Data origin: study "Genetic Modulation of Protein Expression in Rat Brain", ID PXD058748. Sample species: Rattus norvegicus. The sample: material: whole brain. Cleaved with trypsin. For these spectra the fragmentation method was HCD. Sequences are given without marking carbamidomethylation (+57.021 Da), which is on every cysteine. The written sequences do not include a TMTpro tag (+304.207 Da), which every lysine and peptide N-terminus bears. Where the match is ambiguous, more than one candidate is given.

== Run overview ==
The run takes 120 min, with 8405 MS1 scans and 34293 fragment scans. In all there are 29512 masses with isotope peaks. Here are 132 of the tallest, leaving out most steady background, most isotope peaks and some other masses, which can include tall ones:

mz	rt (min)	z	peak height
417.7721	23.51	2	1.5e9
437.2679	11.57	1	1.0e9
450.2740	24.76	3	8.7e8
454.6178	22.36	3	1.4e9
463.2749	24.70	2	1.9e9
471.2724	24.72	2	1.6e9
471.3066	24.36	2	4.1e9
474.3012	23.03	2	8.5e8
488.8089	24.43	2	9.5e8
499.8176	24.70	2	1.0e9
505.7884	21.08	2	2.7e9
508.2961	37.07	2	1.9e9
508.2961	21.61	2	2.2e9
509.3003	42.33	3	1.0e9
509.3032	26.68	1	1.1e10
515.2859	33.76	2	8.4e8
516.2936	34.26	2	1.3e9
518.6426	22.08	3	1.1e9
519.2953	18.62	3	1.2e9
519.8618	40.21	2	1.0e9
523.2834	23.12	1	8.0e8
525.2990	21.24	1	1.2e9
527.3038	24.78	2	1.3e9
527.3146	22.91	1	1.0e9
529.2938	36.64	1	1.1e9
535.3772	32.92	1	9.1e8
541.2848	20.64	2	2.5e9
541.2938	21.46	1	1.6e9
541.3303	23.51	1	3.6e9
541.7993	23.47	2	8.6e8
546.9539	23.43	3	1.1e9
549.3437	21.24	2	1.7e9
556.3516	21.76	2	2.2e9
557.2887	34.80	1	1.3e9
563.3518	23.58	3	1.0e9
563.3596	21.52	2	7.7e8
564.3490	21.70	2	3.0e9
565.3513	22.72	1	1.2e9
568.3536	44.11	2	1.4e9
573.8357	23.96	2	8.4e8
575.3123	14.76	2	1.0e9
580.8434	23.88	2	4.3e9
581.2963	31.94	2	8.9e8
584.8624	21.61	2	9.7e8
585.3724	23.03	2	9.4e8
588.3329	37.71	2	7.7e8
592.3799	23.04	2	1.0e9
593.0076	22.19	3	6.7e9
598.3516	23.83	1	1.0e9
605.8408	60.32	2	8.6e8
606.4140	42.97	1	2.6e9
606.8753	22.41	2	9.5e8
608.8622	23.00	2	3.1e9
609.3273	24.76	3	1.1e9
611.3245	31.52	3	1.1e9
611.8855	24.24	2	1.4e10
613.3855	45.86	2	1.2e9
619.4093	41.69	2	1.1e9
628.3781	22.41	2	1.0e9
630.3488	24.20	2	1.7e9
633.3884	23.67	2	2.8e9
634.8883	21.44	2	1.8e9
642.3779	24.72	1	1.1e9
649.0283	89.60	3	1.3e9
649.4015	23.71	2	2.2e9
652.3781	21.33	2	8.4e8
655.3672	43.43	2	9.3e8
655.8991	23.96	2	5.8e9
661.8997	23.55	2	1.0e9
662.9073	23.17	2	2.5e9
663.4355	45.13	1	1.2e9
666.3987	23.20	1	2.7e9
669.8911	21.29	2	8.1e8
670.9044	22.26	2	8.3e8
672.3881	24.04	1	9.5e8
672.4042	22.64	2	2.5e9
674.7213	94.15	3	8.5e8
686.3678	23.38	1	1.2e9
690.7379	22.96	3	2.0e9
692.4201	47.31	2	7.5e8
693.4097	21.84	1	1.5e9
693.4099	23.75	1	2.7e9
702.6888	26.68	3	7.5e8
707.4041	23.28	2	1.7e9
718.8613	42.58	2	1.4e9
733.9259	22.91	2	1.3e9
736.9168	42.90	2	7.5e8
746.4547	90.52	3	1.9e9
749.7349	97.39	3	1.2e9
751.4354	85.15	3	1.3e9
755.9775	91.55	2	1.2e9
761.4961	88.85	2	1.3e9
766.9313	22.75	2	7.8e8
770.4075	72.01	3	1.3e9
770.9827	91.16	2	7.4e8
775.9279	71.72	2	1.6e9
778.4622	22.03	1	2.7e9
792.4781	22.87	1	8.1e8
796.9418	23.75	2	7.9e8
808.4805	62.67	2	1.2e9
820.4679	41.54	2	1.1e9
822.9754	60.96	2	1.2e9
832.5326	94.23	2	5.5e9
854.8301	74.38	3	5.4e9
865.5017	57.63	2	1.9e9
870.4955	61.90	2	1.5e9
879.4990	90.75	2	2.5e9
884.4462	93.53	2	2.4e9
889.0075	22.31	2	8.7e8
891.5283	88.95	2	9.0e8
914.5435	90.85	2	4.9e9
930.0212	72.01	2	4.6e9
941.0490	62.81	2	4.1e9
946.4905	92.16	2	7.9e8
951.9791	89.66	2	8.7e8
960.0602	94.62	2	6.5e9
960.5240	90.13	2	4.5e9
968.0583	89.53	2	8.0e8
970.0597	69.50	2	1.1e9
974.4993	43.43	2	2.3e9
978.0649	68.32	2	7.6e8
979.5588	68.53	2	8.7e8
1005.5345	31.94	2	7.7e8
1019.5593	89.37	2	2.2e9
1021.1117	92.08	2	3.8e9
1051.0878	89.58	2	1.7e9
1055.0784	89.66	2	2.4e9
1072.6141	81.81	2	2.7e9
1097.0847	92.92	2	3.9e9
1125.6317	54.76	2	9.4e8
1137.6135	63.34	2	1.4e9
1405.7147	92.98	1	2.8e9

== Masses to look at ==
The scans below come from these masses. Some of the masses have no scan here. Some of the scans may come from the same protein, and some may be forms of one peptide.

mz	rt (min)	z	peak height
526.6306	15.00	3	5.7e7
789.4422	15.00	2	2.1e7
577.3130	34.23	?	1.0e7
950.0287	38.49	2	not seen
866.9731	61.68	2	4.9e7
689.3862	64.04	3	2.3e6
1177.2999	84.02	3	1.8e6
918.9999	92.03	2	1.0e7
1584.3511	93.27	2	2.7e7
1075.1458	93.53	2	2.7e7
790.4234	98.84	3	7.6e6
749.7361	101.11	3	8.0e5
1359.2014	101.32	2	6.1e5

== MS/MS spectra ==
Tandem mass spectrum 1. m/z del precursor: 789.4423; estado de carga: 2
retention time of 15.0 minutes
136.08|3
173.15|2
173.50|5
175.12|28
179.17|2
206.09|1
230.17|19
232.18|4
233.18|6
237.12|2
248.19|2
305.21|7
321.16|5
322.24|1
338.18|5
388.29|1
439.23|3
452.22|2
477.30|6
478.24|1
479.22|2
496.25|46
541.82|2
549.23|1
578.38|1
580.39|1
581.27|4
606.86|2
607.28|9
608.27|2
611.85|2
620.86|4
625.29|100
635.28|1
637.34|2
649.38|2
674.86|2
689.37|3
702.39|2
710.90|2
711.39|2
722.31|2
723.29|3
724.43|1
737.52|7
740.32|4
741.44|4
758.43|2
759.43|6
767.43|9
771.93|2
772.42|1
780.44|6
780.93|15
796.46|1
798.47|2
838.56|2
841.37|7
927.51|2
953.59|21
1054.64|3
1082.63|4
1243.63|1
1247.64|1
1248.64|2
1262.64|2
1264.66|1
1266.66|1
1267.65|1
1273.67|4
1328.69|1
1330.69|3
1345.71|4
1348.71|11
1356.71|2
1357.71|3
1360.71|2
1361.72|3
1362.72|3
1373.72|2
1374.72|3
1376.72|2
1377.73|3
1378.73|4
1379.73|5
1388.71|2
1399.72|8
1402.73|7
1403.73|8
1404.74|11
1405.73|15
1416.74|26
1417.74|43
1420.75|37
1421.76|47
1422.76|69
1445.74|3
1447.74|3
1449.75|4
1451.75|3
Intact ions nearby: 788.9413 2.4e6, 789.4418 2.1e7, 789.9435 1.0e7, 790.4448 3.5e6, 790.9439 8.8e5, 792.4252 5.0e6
Fragment ions: 175.12: y1, 338.18: y2, 439.23: y3, 496.25: y4, 625.29: y5, 740.32: y6, 841.37: y7, 737.52: b1, 838.56: b2, 953.59: b3, 1082.63: b4, 541.82: b4 2+, 620.86: b6 2+, 702.39: b7 2+, 321.16: y2-NH3, 478.24: y4-H2O, 479.22: y4-NH3, 607.28: y5-H2O, 608.27: y5-NH3, 722.31: y6-H2O, 723.29: y6-NH3, 611.85: b6-H2O 2+, 1054.64: a4, 780.44: parent-H2O 2+, 780.93: parent-NH3 2+, 136.08: imm. Y, 305.21: intact tag
Assignment: KTDEGTYR [99%]
Source protein: Neural cell adhesion molecule 1 (Ncam1, P13596)

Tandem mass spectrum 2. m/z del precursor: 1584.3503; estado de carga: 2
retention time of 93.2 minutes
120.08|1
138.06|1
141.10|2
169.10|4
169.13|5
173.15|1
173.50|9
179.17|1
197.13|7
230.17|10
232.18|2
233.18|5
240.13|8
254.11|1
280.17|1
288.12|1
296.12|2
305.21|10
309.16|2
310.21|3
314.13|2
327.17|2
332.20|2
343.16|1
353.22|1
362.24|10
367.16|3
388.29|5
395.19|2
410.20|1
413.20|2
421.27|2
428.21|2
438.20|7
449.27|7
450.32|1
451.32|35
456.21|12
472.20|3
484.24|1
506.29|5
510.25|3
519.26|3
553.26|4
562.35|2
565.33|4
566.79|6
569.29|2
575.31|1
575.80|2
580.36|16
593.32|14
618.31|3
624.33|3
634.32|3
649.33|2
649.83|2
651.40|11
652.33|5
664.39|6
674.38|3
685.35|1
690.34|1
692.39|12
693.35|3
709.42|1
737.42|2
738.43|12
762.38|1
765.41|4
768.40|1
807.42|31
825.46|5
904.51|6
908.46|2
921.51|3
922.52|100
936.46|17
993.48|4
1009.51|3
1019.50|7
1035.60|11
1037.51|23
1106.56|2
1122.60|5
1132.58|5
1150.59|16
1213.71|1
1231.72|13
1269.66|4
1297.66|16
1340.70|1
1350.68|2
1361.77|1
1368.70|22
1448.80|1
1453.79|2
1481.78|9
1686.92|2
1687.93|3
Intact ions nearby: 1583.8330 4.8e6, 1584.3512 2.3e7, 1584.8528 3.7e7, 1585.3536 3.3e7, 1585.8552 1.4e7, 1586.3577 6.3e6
Fragment ions: 451.32: y1, 580.36: y2, 651.40: y3, 738.43: y4, 825.46: y5, 922.52: y6, 1035.60: y7, 1231.72: y9, 1686.92: y14, 362.24: b1, 449.27: b2, 506.29: b3, 593.32: b4, 692.39: b5, 807.42: b6, 936.46: b7, 1037.51: b8, 1150.59: b9, 1297.66: b10, 1368.70: b11, 1481.78: b12, 562.35: y2-H2O, 904.51: y6-H2O, 1213.71: y9-H2O, 575.31: b4-H2O, 674.38: b5-H2O, 1019.50: b8-H2O, 1132.58: b9-H2O, 1350.68: b11-H2O, 421.27: a2, 565.33: a4, 664.39: a5, 908.46: a7, 1009.51: a8, 1122.60: a9, 1269.66: a10, 1340.70: a11, 1453.79: a12, 141.10: int PA-CO, 169.10: int PA, 169.13: int PV-CO, 197.13: int PV, 240.13: int PAA, 288.12: int ASE, 296.12: int SEP-H2O, 310.21: int PVI, 314.13: int SEP, 327.17: int PAAS, 332.20: int LFA, 343.16: int PSSA, 353.22: int ALPA, 413.20: int SEPV, 456.21: int PAASE, 472.20: int PSSAE, 553.26: int PAASEP, 120.08: imm. F, 305.21: intact tag, 1687.93: y14 isotope
Assignment: GSGSVDETLFALPAASEPVIPSSAEK [99%]
Source protein: Reticulon-4 (Rtn4, Q9JK11)

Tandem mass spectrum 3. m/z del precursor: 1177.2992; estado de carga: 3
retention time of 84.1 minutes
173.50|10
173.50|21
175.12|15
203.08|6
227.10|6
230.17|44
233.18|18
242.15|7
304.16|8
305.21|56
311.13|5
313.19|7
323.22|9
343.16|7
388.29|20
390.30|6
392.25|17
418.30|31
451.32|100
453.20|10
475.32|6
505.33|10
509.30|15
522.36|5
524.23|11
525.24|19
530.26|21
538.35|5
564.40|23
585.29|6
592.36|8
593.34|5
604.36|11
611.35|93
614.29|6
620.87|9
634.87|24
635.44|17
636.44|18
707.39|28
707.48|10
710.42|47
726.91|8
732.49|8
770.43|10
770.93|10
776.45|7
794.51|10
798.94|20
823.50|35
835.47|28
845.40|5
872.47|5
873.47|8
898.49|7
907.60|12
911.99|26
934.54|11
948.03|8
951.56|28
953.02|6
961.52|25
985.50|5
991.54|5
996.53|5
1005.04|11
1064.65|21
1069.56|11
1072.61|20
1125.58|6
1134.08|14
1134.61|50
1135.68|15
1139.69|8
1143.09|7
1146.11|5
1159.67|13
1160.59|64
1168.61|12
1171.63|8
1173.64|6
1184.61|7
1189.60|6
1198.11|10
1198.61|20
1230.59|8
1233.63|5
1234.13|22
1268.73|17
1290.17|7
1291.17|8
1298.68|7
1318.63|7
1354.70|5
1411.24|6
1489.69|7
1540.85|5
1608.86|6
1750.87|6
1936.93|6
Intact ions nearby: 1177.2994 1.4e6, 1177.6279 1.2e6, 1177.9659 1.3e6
Fragment ions: 451.32: y1, 611.35: y2, 710.42: y3, 823.50: y4, 951.56: y5, 1064.65: y6, 1135.68: y7, 1608.86: y11, 392.25: b1, 505.33: b2, 592.36: b3, 707.39: b4, 1139.69: b5, 1268.73: b6, 634.87: b6 2+, 726.91: b8 2+, 770.43: b9 2+, 798.94: b10 2+, 911.99: b12 2+, 961.52: b13 2+, 1005.04: b14 2+, 1069.56: b15 2+, 1134.08: b16 2+, 1198.11: b17 2+, 1233.63: b18 2+, 1290.17: b19 2+, 593.34: y2-H2O, 934.54: y5-NH3, 996.53: b14-NH3 2+, 1189.60: b17-NH3 2+, 1171.63: parent-NH3 3+, 227.10: int EP, 242.15: int LQ, 313.19: int QAL, 305.21: intact tag, 770.93: b9 2+ isotope, 1198.61: b17 2+ isotope
Assignment: SLSDKEPSSGPEVSEEQALQLVCK [99%]
Source protein: Ubiquitin conjugation factor E4 (Ube4b, A0A8I6GAW9)

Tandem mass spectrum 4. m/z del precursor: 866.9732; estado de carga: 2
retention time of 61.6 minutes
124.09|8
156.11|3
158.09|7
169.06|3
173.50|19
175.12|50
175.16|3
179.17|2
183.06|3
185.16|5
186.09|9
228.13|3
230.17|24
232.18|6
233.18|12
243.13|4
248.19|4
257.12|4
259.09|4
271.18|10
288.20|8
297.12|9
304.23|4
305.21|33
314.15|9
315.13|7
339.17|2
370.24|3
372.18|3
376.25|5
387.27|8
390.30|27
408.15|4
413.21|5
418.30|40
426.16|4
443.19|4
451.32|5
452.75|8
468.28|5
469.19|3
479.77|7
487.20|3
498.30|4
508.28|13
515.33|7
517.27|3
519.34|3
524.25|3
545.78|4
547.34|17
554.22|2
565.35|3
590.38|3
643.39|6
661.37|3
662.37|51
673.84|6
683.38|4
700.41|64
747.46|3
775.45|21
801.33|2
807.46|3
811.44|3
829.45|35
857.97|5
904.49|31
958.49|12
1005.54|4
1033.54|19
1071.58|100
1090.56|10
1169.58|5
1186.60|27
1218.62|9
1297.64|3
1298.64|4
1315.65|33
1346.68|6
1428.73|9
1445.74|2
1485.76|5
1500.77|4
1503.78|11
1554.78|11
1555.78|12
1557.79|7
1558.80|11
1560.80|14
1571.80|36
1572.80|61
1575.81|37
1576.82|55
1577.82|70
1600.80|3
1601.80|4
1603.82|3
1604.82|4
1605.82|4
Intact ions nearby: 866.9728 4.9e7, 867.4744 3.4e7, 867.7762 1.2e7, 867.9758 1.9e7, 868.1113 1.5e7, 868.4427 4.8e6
Fragment ions: 175.12: y1, 288.20: y2, 387.27: y3, 515.33: y4, 643.39: y5, 700.41: y6, 829.45: y7, 958.49: y8, 1071.58: y9, 1186.60: y10, 1315.65: y11, 418.30: b1, 547.34: b2, 662.37: b3, 775.45: b4, 904.49: b5, 1033.54: b6, 1090.56: b7, 1218.62: b8, 1346.68: b9, 1445.74: b10, 158.09: y1-NH3, 271.18: y2-NH3, 370.24: y3-NH3, 498.30: y4-NH3, 683.38: y6-NH3, 811.44: y7-H2O, 1169.58: y10-NH3, 1297.64: y11-H2O, 390.30: a1, 519.34: a2, 747.46: a4, 1005.54: a6, 857.97: parent-H2O 2+, 186.09: int GQ, 228.13: int QV, 243.13: int LE, 257.12: int QQ, 259.09: int EE, 297.12: int EGQ-H2O, 314.15: int GQQ, 315.13: int EGQ, 372.18: int LEE, 413.21: int GQQV, 443.19: int EGQQ, 487.20: int EDLE, 305.21: intact tag, 1298.64: y11-H2O isotope
Assignment: IEDLEEGQQVIR [99%]
Source protein: Cytoskeleton-associated protein 5 (Ckap5, A0A8I6ALB1)

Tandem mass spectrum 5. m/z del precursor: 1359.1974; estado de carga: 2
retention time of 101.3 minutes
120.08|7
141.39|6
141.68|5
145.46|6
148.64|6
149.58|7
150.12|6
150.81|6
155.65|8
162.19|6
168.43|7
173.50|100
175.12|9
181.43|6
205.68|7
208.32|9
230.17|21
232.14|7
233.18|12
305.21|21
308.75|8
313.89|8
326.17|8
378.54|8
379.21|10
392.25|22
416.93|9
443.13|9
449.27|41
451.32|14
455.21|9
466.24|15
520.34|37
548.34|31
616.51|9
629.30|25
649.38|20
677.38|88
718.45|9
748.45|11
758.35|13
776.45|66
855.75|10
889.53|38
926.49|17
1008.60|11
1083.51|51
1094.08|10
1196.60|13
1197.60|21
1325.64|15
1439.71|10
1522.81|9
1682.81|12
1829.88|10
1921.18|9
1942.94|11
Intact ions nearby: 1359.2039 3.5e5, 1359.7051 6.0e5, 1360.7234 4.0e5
Fragment ions: 175.12: y1, 232.14: y2, 379.21: y3, 466.24: y4, 629.30: y5, 758.35: y6, 1083.51: y9, 1196.60: y10, 1325.64: y11, 392.25: b1, 449.27: b2, 548.34: b3, 677.38: b4, 776.45: b5, 889.53: b6, 520.34: a3, 649.38: a4, 748.45: a5, 326.17: int PVE, 455.21: int PVEE, 120.08: imm. F, 305.21: intact tag
Assignment: SGVEVLFNELEIPVEEYSFGR [99%]
Source protein: Unconventional myosin-Ib (Myo1b, Q05096)

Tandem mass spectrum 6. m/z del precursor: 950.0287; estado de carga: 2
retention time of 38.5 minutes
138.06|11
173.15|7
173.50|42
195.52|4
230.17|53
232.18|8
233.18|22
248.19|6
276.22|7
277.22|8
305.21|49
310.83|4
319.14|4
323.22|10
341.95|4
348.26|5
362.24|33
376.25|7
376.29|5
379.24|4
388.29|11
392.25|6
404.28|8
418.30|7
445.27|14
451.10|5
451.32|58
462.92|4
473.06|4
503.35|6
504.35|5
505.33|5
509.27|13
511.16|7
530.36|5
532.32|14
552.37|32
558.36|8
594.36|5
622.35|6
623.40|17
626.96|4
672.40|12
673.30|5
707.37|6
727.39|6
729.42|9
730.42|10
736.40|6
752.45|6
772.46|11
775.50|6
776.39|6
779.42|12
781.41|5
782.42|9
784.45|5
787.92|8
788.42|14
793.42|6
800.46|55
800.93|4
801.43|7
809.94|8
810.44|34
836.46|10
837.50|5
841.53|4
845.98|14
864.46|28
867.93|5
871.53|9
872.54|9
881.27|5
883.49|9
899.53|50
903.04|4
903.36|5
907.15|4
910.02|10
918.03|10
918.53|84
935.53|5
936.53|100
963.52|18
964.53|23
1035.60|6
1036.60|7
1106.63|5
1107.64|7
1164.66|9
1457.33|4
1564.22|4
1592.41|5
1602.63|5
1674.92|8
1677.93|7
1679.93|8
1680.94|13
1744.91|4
Fragment ions: 451.32: y1, 552.37: y2, 623.40: y3, 752.45: y4, 936.53: y6, 1035.60: y7, 1106.63: y8, 362.24: b1, 509.27: b2, 622.35: b3, 736.40: b4, 793.42: b5, 864.46: b6, 963.52: b7, 918.53: y6-H2O, 445.27: b2-CH4SO, 558.36: b3-CH4SO, 672.40: b4-CH4SO, 729.42: b5-CH4SO, 776.39: b5-NH3, 800.46: b6-CH4SO, 899.53: b7-CH4SO, 594.36: a3, 836.46: a6, 935.53: a7, 918.03: parent-CH4SO 2+, 305.21: intact tag, 1036.60: y7 isotope
Assignment: GM[Oxidation]LNGAVPSEATK [99%]
Source protein: Isoform 2 of Sodium- and chloride-dependent glycine transporter 1 (Slc6a9, P28572-1)

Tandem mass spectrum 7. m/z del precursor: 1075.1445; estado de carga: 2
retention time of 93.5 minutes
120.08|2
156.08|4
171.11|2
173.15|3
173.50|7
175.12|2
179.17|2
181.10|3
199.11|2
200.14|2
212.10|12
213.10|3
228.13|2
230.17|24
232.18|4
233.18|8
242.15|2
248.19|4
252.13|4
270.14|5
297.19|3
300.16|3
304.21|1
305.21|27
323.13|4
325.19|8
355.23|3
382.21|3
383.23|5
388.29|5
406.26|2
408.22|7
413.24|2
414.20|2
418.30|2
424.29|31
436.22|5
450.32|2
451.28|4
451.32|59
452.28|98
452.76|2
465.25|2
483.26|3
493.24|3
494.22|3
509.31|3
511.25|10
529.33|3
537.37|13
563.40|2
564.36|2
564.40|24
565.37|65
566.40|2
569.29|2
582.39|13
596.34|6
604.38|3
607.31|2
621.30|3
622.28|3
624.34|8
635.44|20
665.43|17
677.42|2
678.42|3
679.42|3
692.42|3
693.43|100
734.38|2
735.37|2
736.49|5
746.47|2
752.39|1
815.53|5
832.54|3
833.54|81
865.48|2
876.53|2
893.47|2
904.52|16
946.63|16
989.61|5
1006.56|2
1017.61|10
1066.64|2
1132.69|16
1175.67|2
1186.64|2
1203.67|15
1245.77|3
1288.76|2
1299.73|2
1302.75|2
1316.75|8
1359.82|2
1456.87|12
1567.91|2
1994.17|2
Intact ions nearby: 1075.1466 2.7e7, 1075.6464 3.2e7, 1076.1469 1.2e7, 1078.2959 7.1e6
Fragment ions: 451.32: y1, 564.40: y2, 635.44: y3, 736.49: y4, 833.54: y5, 946.63: y6, 1132.69: y8, 1245.77: y9, 1359.82: y10, 1456.87: y11, 452.28: b1, 565.37: b2, 693.43: b3, 904.52: b5, 1017.61: b6, 1203.67: b8, 1316.75: b9, 815.53: y5-H2O, 529.33: y7-H2O 2+, 1186.64: b8-NH3, 1299.73: b9-NH3, 424.29: a1, 537.37: a2, 665.43: a3, 876.53: a5, 989.61: a6, 1175.67: a8, 1288.76: a9, 1066.64: parent-NH3 2+, 171.11: int IG, 181.10: int PT-H2O, 199.11: int PT, 200.14: int NI-CO, 212.10: int PN, 228.13: int NI, 242.15: int IQ, 252.13: int PTA-H2O, 270.14: int PTA, 300.16: int IGE, 325.19: int PNI, 382.21: int PNIG, 383.23: int LPTA, 413.24: int IGEL, 414.20: int NIGE, 511.25: int PNIGE, 624.34: int PNIGEL, 120.08: imm. F, 305.21: intact tag
Assignment: FIQPNIGELPTALK [99%]
Source protein: Cytoskeleton-associated protein 5 (Ckap5, A0A8I6ALB1)

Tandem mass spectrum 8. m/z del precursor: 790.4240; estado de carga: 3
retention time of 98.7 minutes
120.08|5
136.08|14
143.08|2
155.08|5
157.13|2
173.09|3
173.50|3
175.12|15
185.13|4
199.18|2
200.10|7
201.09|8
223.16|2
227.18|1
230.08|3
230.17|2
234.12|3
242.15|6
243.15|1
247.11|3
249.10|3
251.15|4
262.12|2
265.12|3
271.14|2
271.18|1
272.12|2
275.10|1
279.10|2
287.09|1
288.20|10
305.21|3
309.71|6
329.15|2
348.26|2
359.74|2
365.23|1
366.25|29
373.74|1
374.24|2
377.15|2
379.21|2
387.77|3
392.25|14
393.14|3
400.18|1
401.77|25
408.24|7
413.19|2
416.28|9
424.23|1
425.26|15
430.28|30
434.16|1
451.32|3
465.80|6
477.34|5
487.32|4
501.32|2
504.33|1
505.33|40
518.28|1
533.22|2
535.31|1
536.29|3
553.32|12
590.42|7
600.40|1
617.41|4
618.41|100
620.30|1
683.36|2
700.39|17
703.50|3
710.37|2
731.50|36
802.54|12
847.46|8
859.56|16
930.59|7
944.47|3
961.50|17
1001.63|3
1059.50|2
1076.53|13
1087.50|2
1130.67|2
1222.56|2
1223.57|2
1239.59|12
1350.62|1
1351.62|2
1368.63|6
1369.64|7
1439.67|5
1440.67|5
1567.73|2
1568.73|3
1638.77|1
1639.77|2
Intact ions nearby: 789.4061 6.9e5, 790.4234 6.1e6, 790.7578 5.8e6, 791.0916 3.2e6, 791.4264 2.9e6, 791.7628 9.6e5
Fragment ions: 175.12: y1, 288.20: y2, 425.26: y3, 553.32: y4, 700.39: y5, 847.46: y6, 424.23: y6 2+, 961.50: y7, 1076.53: y8, 1239.59: y9, 620.30: y9 2+, 1368.63: y10, 1439.67: y11, 1567.73: y13, 1638.77: y14, 392.25: b1, 505.33: b2, 618.41: b3, 731.50: b4, 802.54: b5, 859.56: b6, 930.59: b7, 1001.63: b8, 1130.67: b9, 271.18: y2-NH3, 408.24: y3-NH3, 535.31: y4-H2O, 536.29: y4-NH3, 683.36: y5-NH3, 944.47: y7-NH3, 1059.50: y8-NH3, 1222.56: y9-NH3, 1350.62: y10-H2O, 487.32: b2-H2O, 600.40: b3-H2O, 477.34: a2, 590.42: a3, 703.50: a4, 143.08: int AA, 157.13: int LA-CO, 173.09: int AE-CO, 185.13: int LA, 199.18: int LL-CO, 200.10: int AGA, 201.09: int AE, 223.16: int HL-CO, 227.18: int LL, 230.08: int DN, 234.12: int NF-CO, 242.15: int LAG, 251.15: int HL, 262.12: int NF, 271.14: int AGAA, 272.12: int AAE, 279.10: int YD, 329.15: int GAAE, 377.15: int DNF, 379.21: int QHL, 393.14: int YDN, 413.19: int FQH, 120.08: imm. F, 136.08: imm. Y, 305.21: intact tag, 1223.57: y9-NH3 isotope, 1351.62: y10-H2O isotope, 1369.64: y10 isotope, 1440.67: y11 isotope, 1568.73: y13 isotope, 1639.77: y14 isotope
Assignment: SLLLAGAAEYDNFFQHLR [99%]
Source protein: Cytoplasmic linker associated protein 1 (Clasp1, F1LNQ9)

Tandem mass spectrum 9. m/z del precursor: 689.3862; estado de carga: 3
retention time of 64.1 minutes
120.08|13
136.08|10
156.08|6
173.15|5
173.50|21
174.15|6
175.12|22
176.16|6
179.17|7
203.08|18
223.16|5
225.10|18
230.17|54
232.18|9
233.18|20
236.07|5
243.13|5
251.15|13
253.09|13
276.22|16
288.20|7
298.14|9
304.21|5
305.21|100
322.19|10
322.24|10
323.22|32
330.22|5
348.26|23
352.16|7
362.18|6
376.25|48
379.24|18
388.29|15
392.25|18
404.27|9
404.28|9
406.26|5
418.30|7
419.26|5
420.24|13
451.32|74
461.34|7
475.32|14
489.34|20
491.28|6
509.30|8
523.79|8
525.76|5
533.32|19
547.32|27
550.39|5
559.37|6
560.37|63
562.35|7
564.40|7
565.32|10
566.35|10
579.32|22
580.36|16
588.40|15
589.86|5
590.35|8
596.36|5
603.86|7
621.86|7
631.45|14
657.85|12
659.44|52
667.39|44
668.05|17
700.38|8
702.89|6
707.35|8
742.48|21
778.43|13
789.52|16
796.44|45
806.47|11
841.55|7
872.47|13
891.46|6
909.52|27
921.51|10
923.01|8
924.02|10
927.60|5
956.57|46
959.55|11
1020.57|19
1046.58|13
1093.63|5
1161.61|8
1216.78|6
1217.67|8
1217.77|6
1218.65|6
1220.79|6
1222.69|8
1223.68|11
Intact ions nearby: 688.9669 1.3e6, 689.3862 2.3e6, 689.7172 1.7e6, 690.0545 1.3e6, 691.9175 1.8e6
Fragment ions: 451.32: y1, 580.36: y2, 667.39: y3, 796.44: y4, 909.52: y5, 1046.58: y6, 523.79: y6 2+, 1161.61: y7, 376.25: b1, 489.34: b2, 560.37: b3, 659.44: b4, 806.47: b5, 1020.57: b7, 579.32: b8 2+, 700.38: b10 2+, 562.35: y2-H2O, 778.43: y4-H2O, 742.48: b5-CH4SO, 841.55: b6-CH4SO, 956.57: b7-CH4SO, 1093.63: b8-CH4SO, 348.26: a1, 461.34: a2, 631.45: a4, 668.05: parent-CH4SO 3+, 352.16: int VDH, 305.21: intact tag
Assignment: ALAVM[Oxidation]VDHLESEK [99%]
Source protein: Cytoskeleton-associated protein 5 (Ckap5, A0A8I6ALB1)

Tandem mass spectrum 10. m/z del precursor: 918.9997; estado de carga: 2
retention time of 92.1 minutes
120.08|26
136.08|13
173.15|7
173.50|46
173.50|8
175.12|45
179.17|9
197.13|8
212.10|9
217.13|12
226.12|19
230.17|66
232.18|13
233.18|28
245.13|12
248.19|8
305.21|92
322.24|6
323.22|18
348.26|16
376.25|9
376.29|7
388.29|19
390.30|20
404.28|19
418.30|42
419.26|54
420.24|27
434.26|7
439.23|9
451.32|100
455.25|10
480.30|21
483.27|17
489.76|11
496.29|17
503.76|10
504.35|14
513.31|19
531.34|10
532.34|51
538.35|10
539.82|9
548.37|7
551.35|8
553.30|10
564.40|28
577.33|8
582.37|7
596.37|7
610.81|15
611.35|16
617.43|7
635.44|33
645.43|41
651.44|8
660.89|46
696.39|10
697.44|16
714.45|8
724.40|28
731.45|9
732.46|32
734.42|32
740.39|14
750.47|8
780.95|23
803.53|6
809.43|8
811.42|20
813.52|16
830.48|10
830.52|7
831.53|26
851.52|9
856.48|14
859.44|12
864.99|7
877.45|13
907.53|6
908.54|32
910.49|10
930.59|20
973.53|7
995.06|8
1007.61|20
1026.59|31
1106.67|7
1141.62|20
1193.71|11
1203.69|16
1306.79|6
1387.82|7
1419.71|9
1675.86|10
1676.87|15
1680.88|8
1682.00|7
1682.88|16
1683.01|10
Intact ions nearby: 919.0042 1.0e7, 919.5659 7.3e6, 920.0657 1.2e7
Fragment ions: 175.12: y1, 513.31: y4, 697.44: y6, 1026.59: y9, 1141.62: y10, 1419.71: y12, 418.30: b1, 696.39: b3, 811.42: b4, 910.49: b5, 496.29: y4-NH3, 390.30: a1, 136.08: imm. Y, 305.21: intact tag
Assignment: LYDDVTEALPQLR [90%]
Source protein: Probable proline--tRNA ligase, mitochondrial (Pars2, Q5M7W7)

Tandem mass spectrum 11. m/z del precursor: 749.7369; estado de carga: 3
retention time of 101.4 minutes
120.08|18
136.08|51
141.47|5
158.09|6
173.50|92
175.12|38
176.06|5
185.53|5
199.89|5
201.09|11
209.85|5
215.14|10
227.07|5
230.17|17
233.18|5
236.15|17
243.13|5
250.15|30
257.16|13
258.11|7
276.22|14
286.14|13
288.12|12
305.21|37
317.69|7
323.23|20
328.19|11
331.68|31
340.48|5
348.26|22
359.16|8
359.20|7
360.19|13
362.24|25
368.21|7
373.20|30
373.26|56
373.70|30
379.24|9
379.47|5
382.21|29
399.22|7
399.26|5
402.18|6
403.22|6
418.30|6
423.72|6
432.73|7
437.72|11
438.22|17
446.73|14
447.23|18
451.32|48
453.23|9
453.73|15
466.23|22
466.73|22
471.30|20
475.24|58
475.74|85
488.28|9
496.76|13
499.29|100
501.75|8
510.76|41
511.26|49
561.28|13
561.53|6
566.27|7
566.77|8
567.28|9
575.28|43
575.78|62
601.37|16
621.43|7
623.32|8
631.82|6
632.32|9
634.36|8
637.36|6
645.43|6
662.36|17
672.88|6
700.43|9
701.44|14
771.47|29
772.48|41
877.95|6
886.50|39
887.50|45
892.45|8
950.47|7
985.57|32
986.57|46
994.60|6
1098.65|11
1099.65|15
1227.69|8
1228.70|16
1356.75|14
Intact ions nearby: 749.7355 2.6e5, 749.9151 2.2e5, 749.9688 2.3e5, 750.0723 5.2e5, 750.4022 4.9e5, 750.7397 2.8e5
Fragment ions: 175.12: y1, 373.26: y3, 488.28: y4, 601.37: y5, 700.43: y6, 771.47: y7, 886.50: y8, 985.57: y9, 1098.65: y10, 1227.69: y11, 362.24: b1, 499.29: b2, 250.15: b2 2+, 662.36: b3, 331.68: b3 2+, 382.21: b4 2+, 892.45: b5, 446.73: b5 2+, 475.24: b6 2+, 510.76: b7 2+, 575.28: b8 2+, 631.82: b9 2+, 158.09: y1-NH3, 257.16: y2-NH3, 373.20: b4-H2O 2+, 437.72: b5-H2O 2+, 466.23: b6-H2O 2+, 501.75: b7-H2O 2+, 566.27: b8-H2O 2+, 471.30: a2, 634.36: a3, 201.09: int AE, 215.14: int EL-CO, 243.13: int EL, 258.11: int EGA, 286.14: int VDA, 288.12: int TEG, 328.19: int LVD, 359.16: int TEGA, 399.22: int LVDA, 136.08: imm. Y, 305.21: intact tag, 466.73: b6-H2O 2+ isotope, 511.26: b7 2+ isotope, 566.77: b8-H2O 2+ isotope, 567.28: b8-H2O 2+ 2nd isotope, 632.32: b9 2+ isotope
Assignment: GHYTEGAELVDAVLDVVR [99%]
Source protein: Tubulin beta chain (Tubb4a, A6KQR9)

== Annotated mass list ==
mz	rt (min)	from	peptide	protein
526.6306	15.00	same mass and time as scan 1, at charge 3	KTDEGTYR	Ncam1
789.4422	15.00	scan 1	KTDEGTYR	Ncam1
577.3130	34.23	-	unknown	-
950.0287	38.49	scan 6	GM[Oxidation]LNGAVPSEATK	Slc6a9
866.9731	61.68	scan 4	IEDLEEGQQVIR	Ckap5
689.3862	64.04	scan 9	ALAVM[Oxidation]VDHLESEK	Ckap5
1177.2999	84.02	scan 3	SLSDKEPSSGPEVSEEQALQLVCK	Ube4b
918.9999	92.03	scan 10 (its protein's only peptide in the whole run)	LYDDVTEALPQLR	Pars2 (rests on one peptide)
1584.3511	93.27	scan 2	GSGSVDETLFALPAASEPVIPSSAEK	Rtn4
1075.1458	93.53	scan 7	FIQPNIGELPTALK	Ckap5
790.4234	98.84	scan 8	SLLLAGAAEYDNFFQHLR	Clasp1
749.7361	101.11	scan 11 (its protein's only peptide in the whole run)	GHYTEGAELVDAVLDVVR	Tubb4a (rests on one peptide)
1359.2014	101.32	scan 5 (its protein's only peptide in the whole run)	SGVEVLFNELEIPVEEYSFGR	Myo1b (rests on one peptide)

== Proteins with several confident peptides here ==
- Scans 4, 7 and 9: 3 peptides of Cytoskeleton-associated protein 5 (Ckap5, A0A8I6ALB1). These scans cover residues 893-906, 1223-1235 and 1663-1674 of its 2040 residues.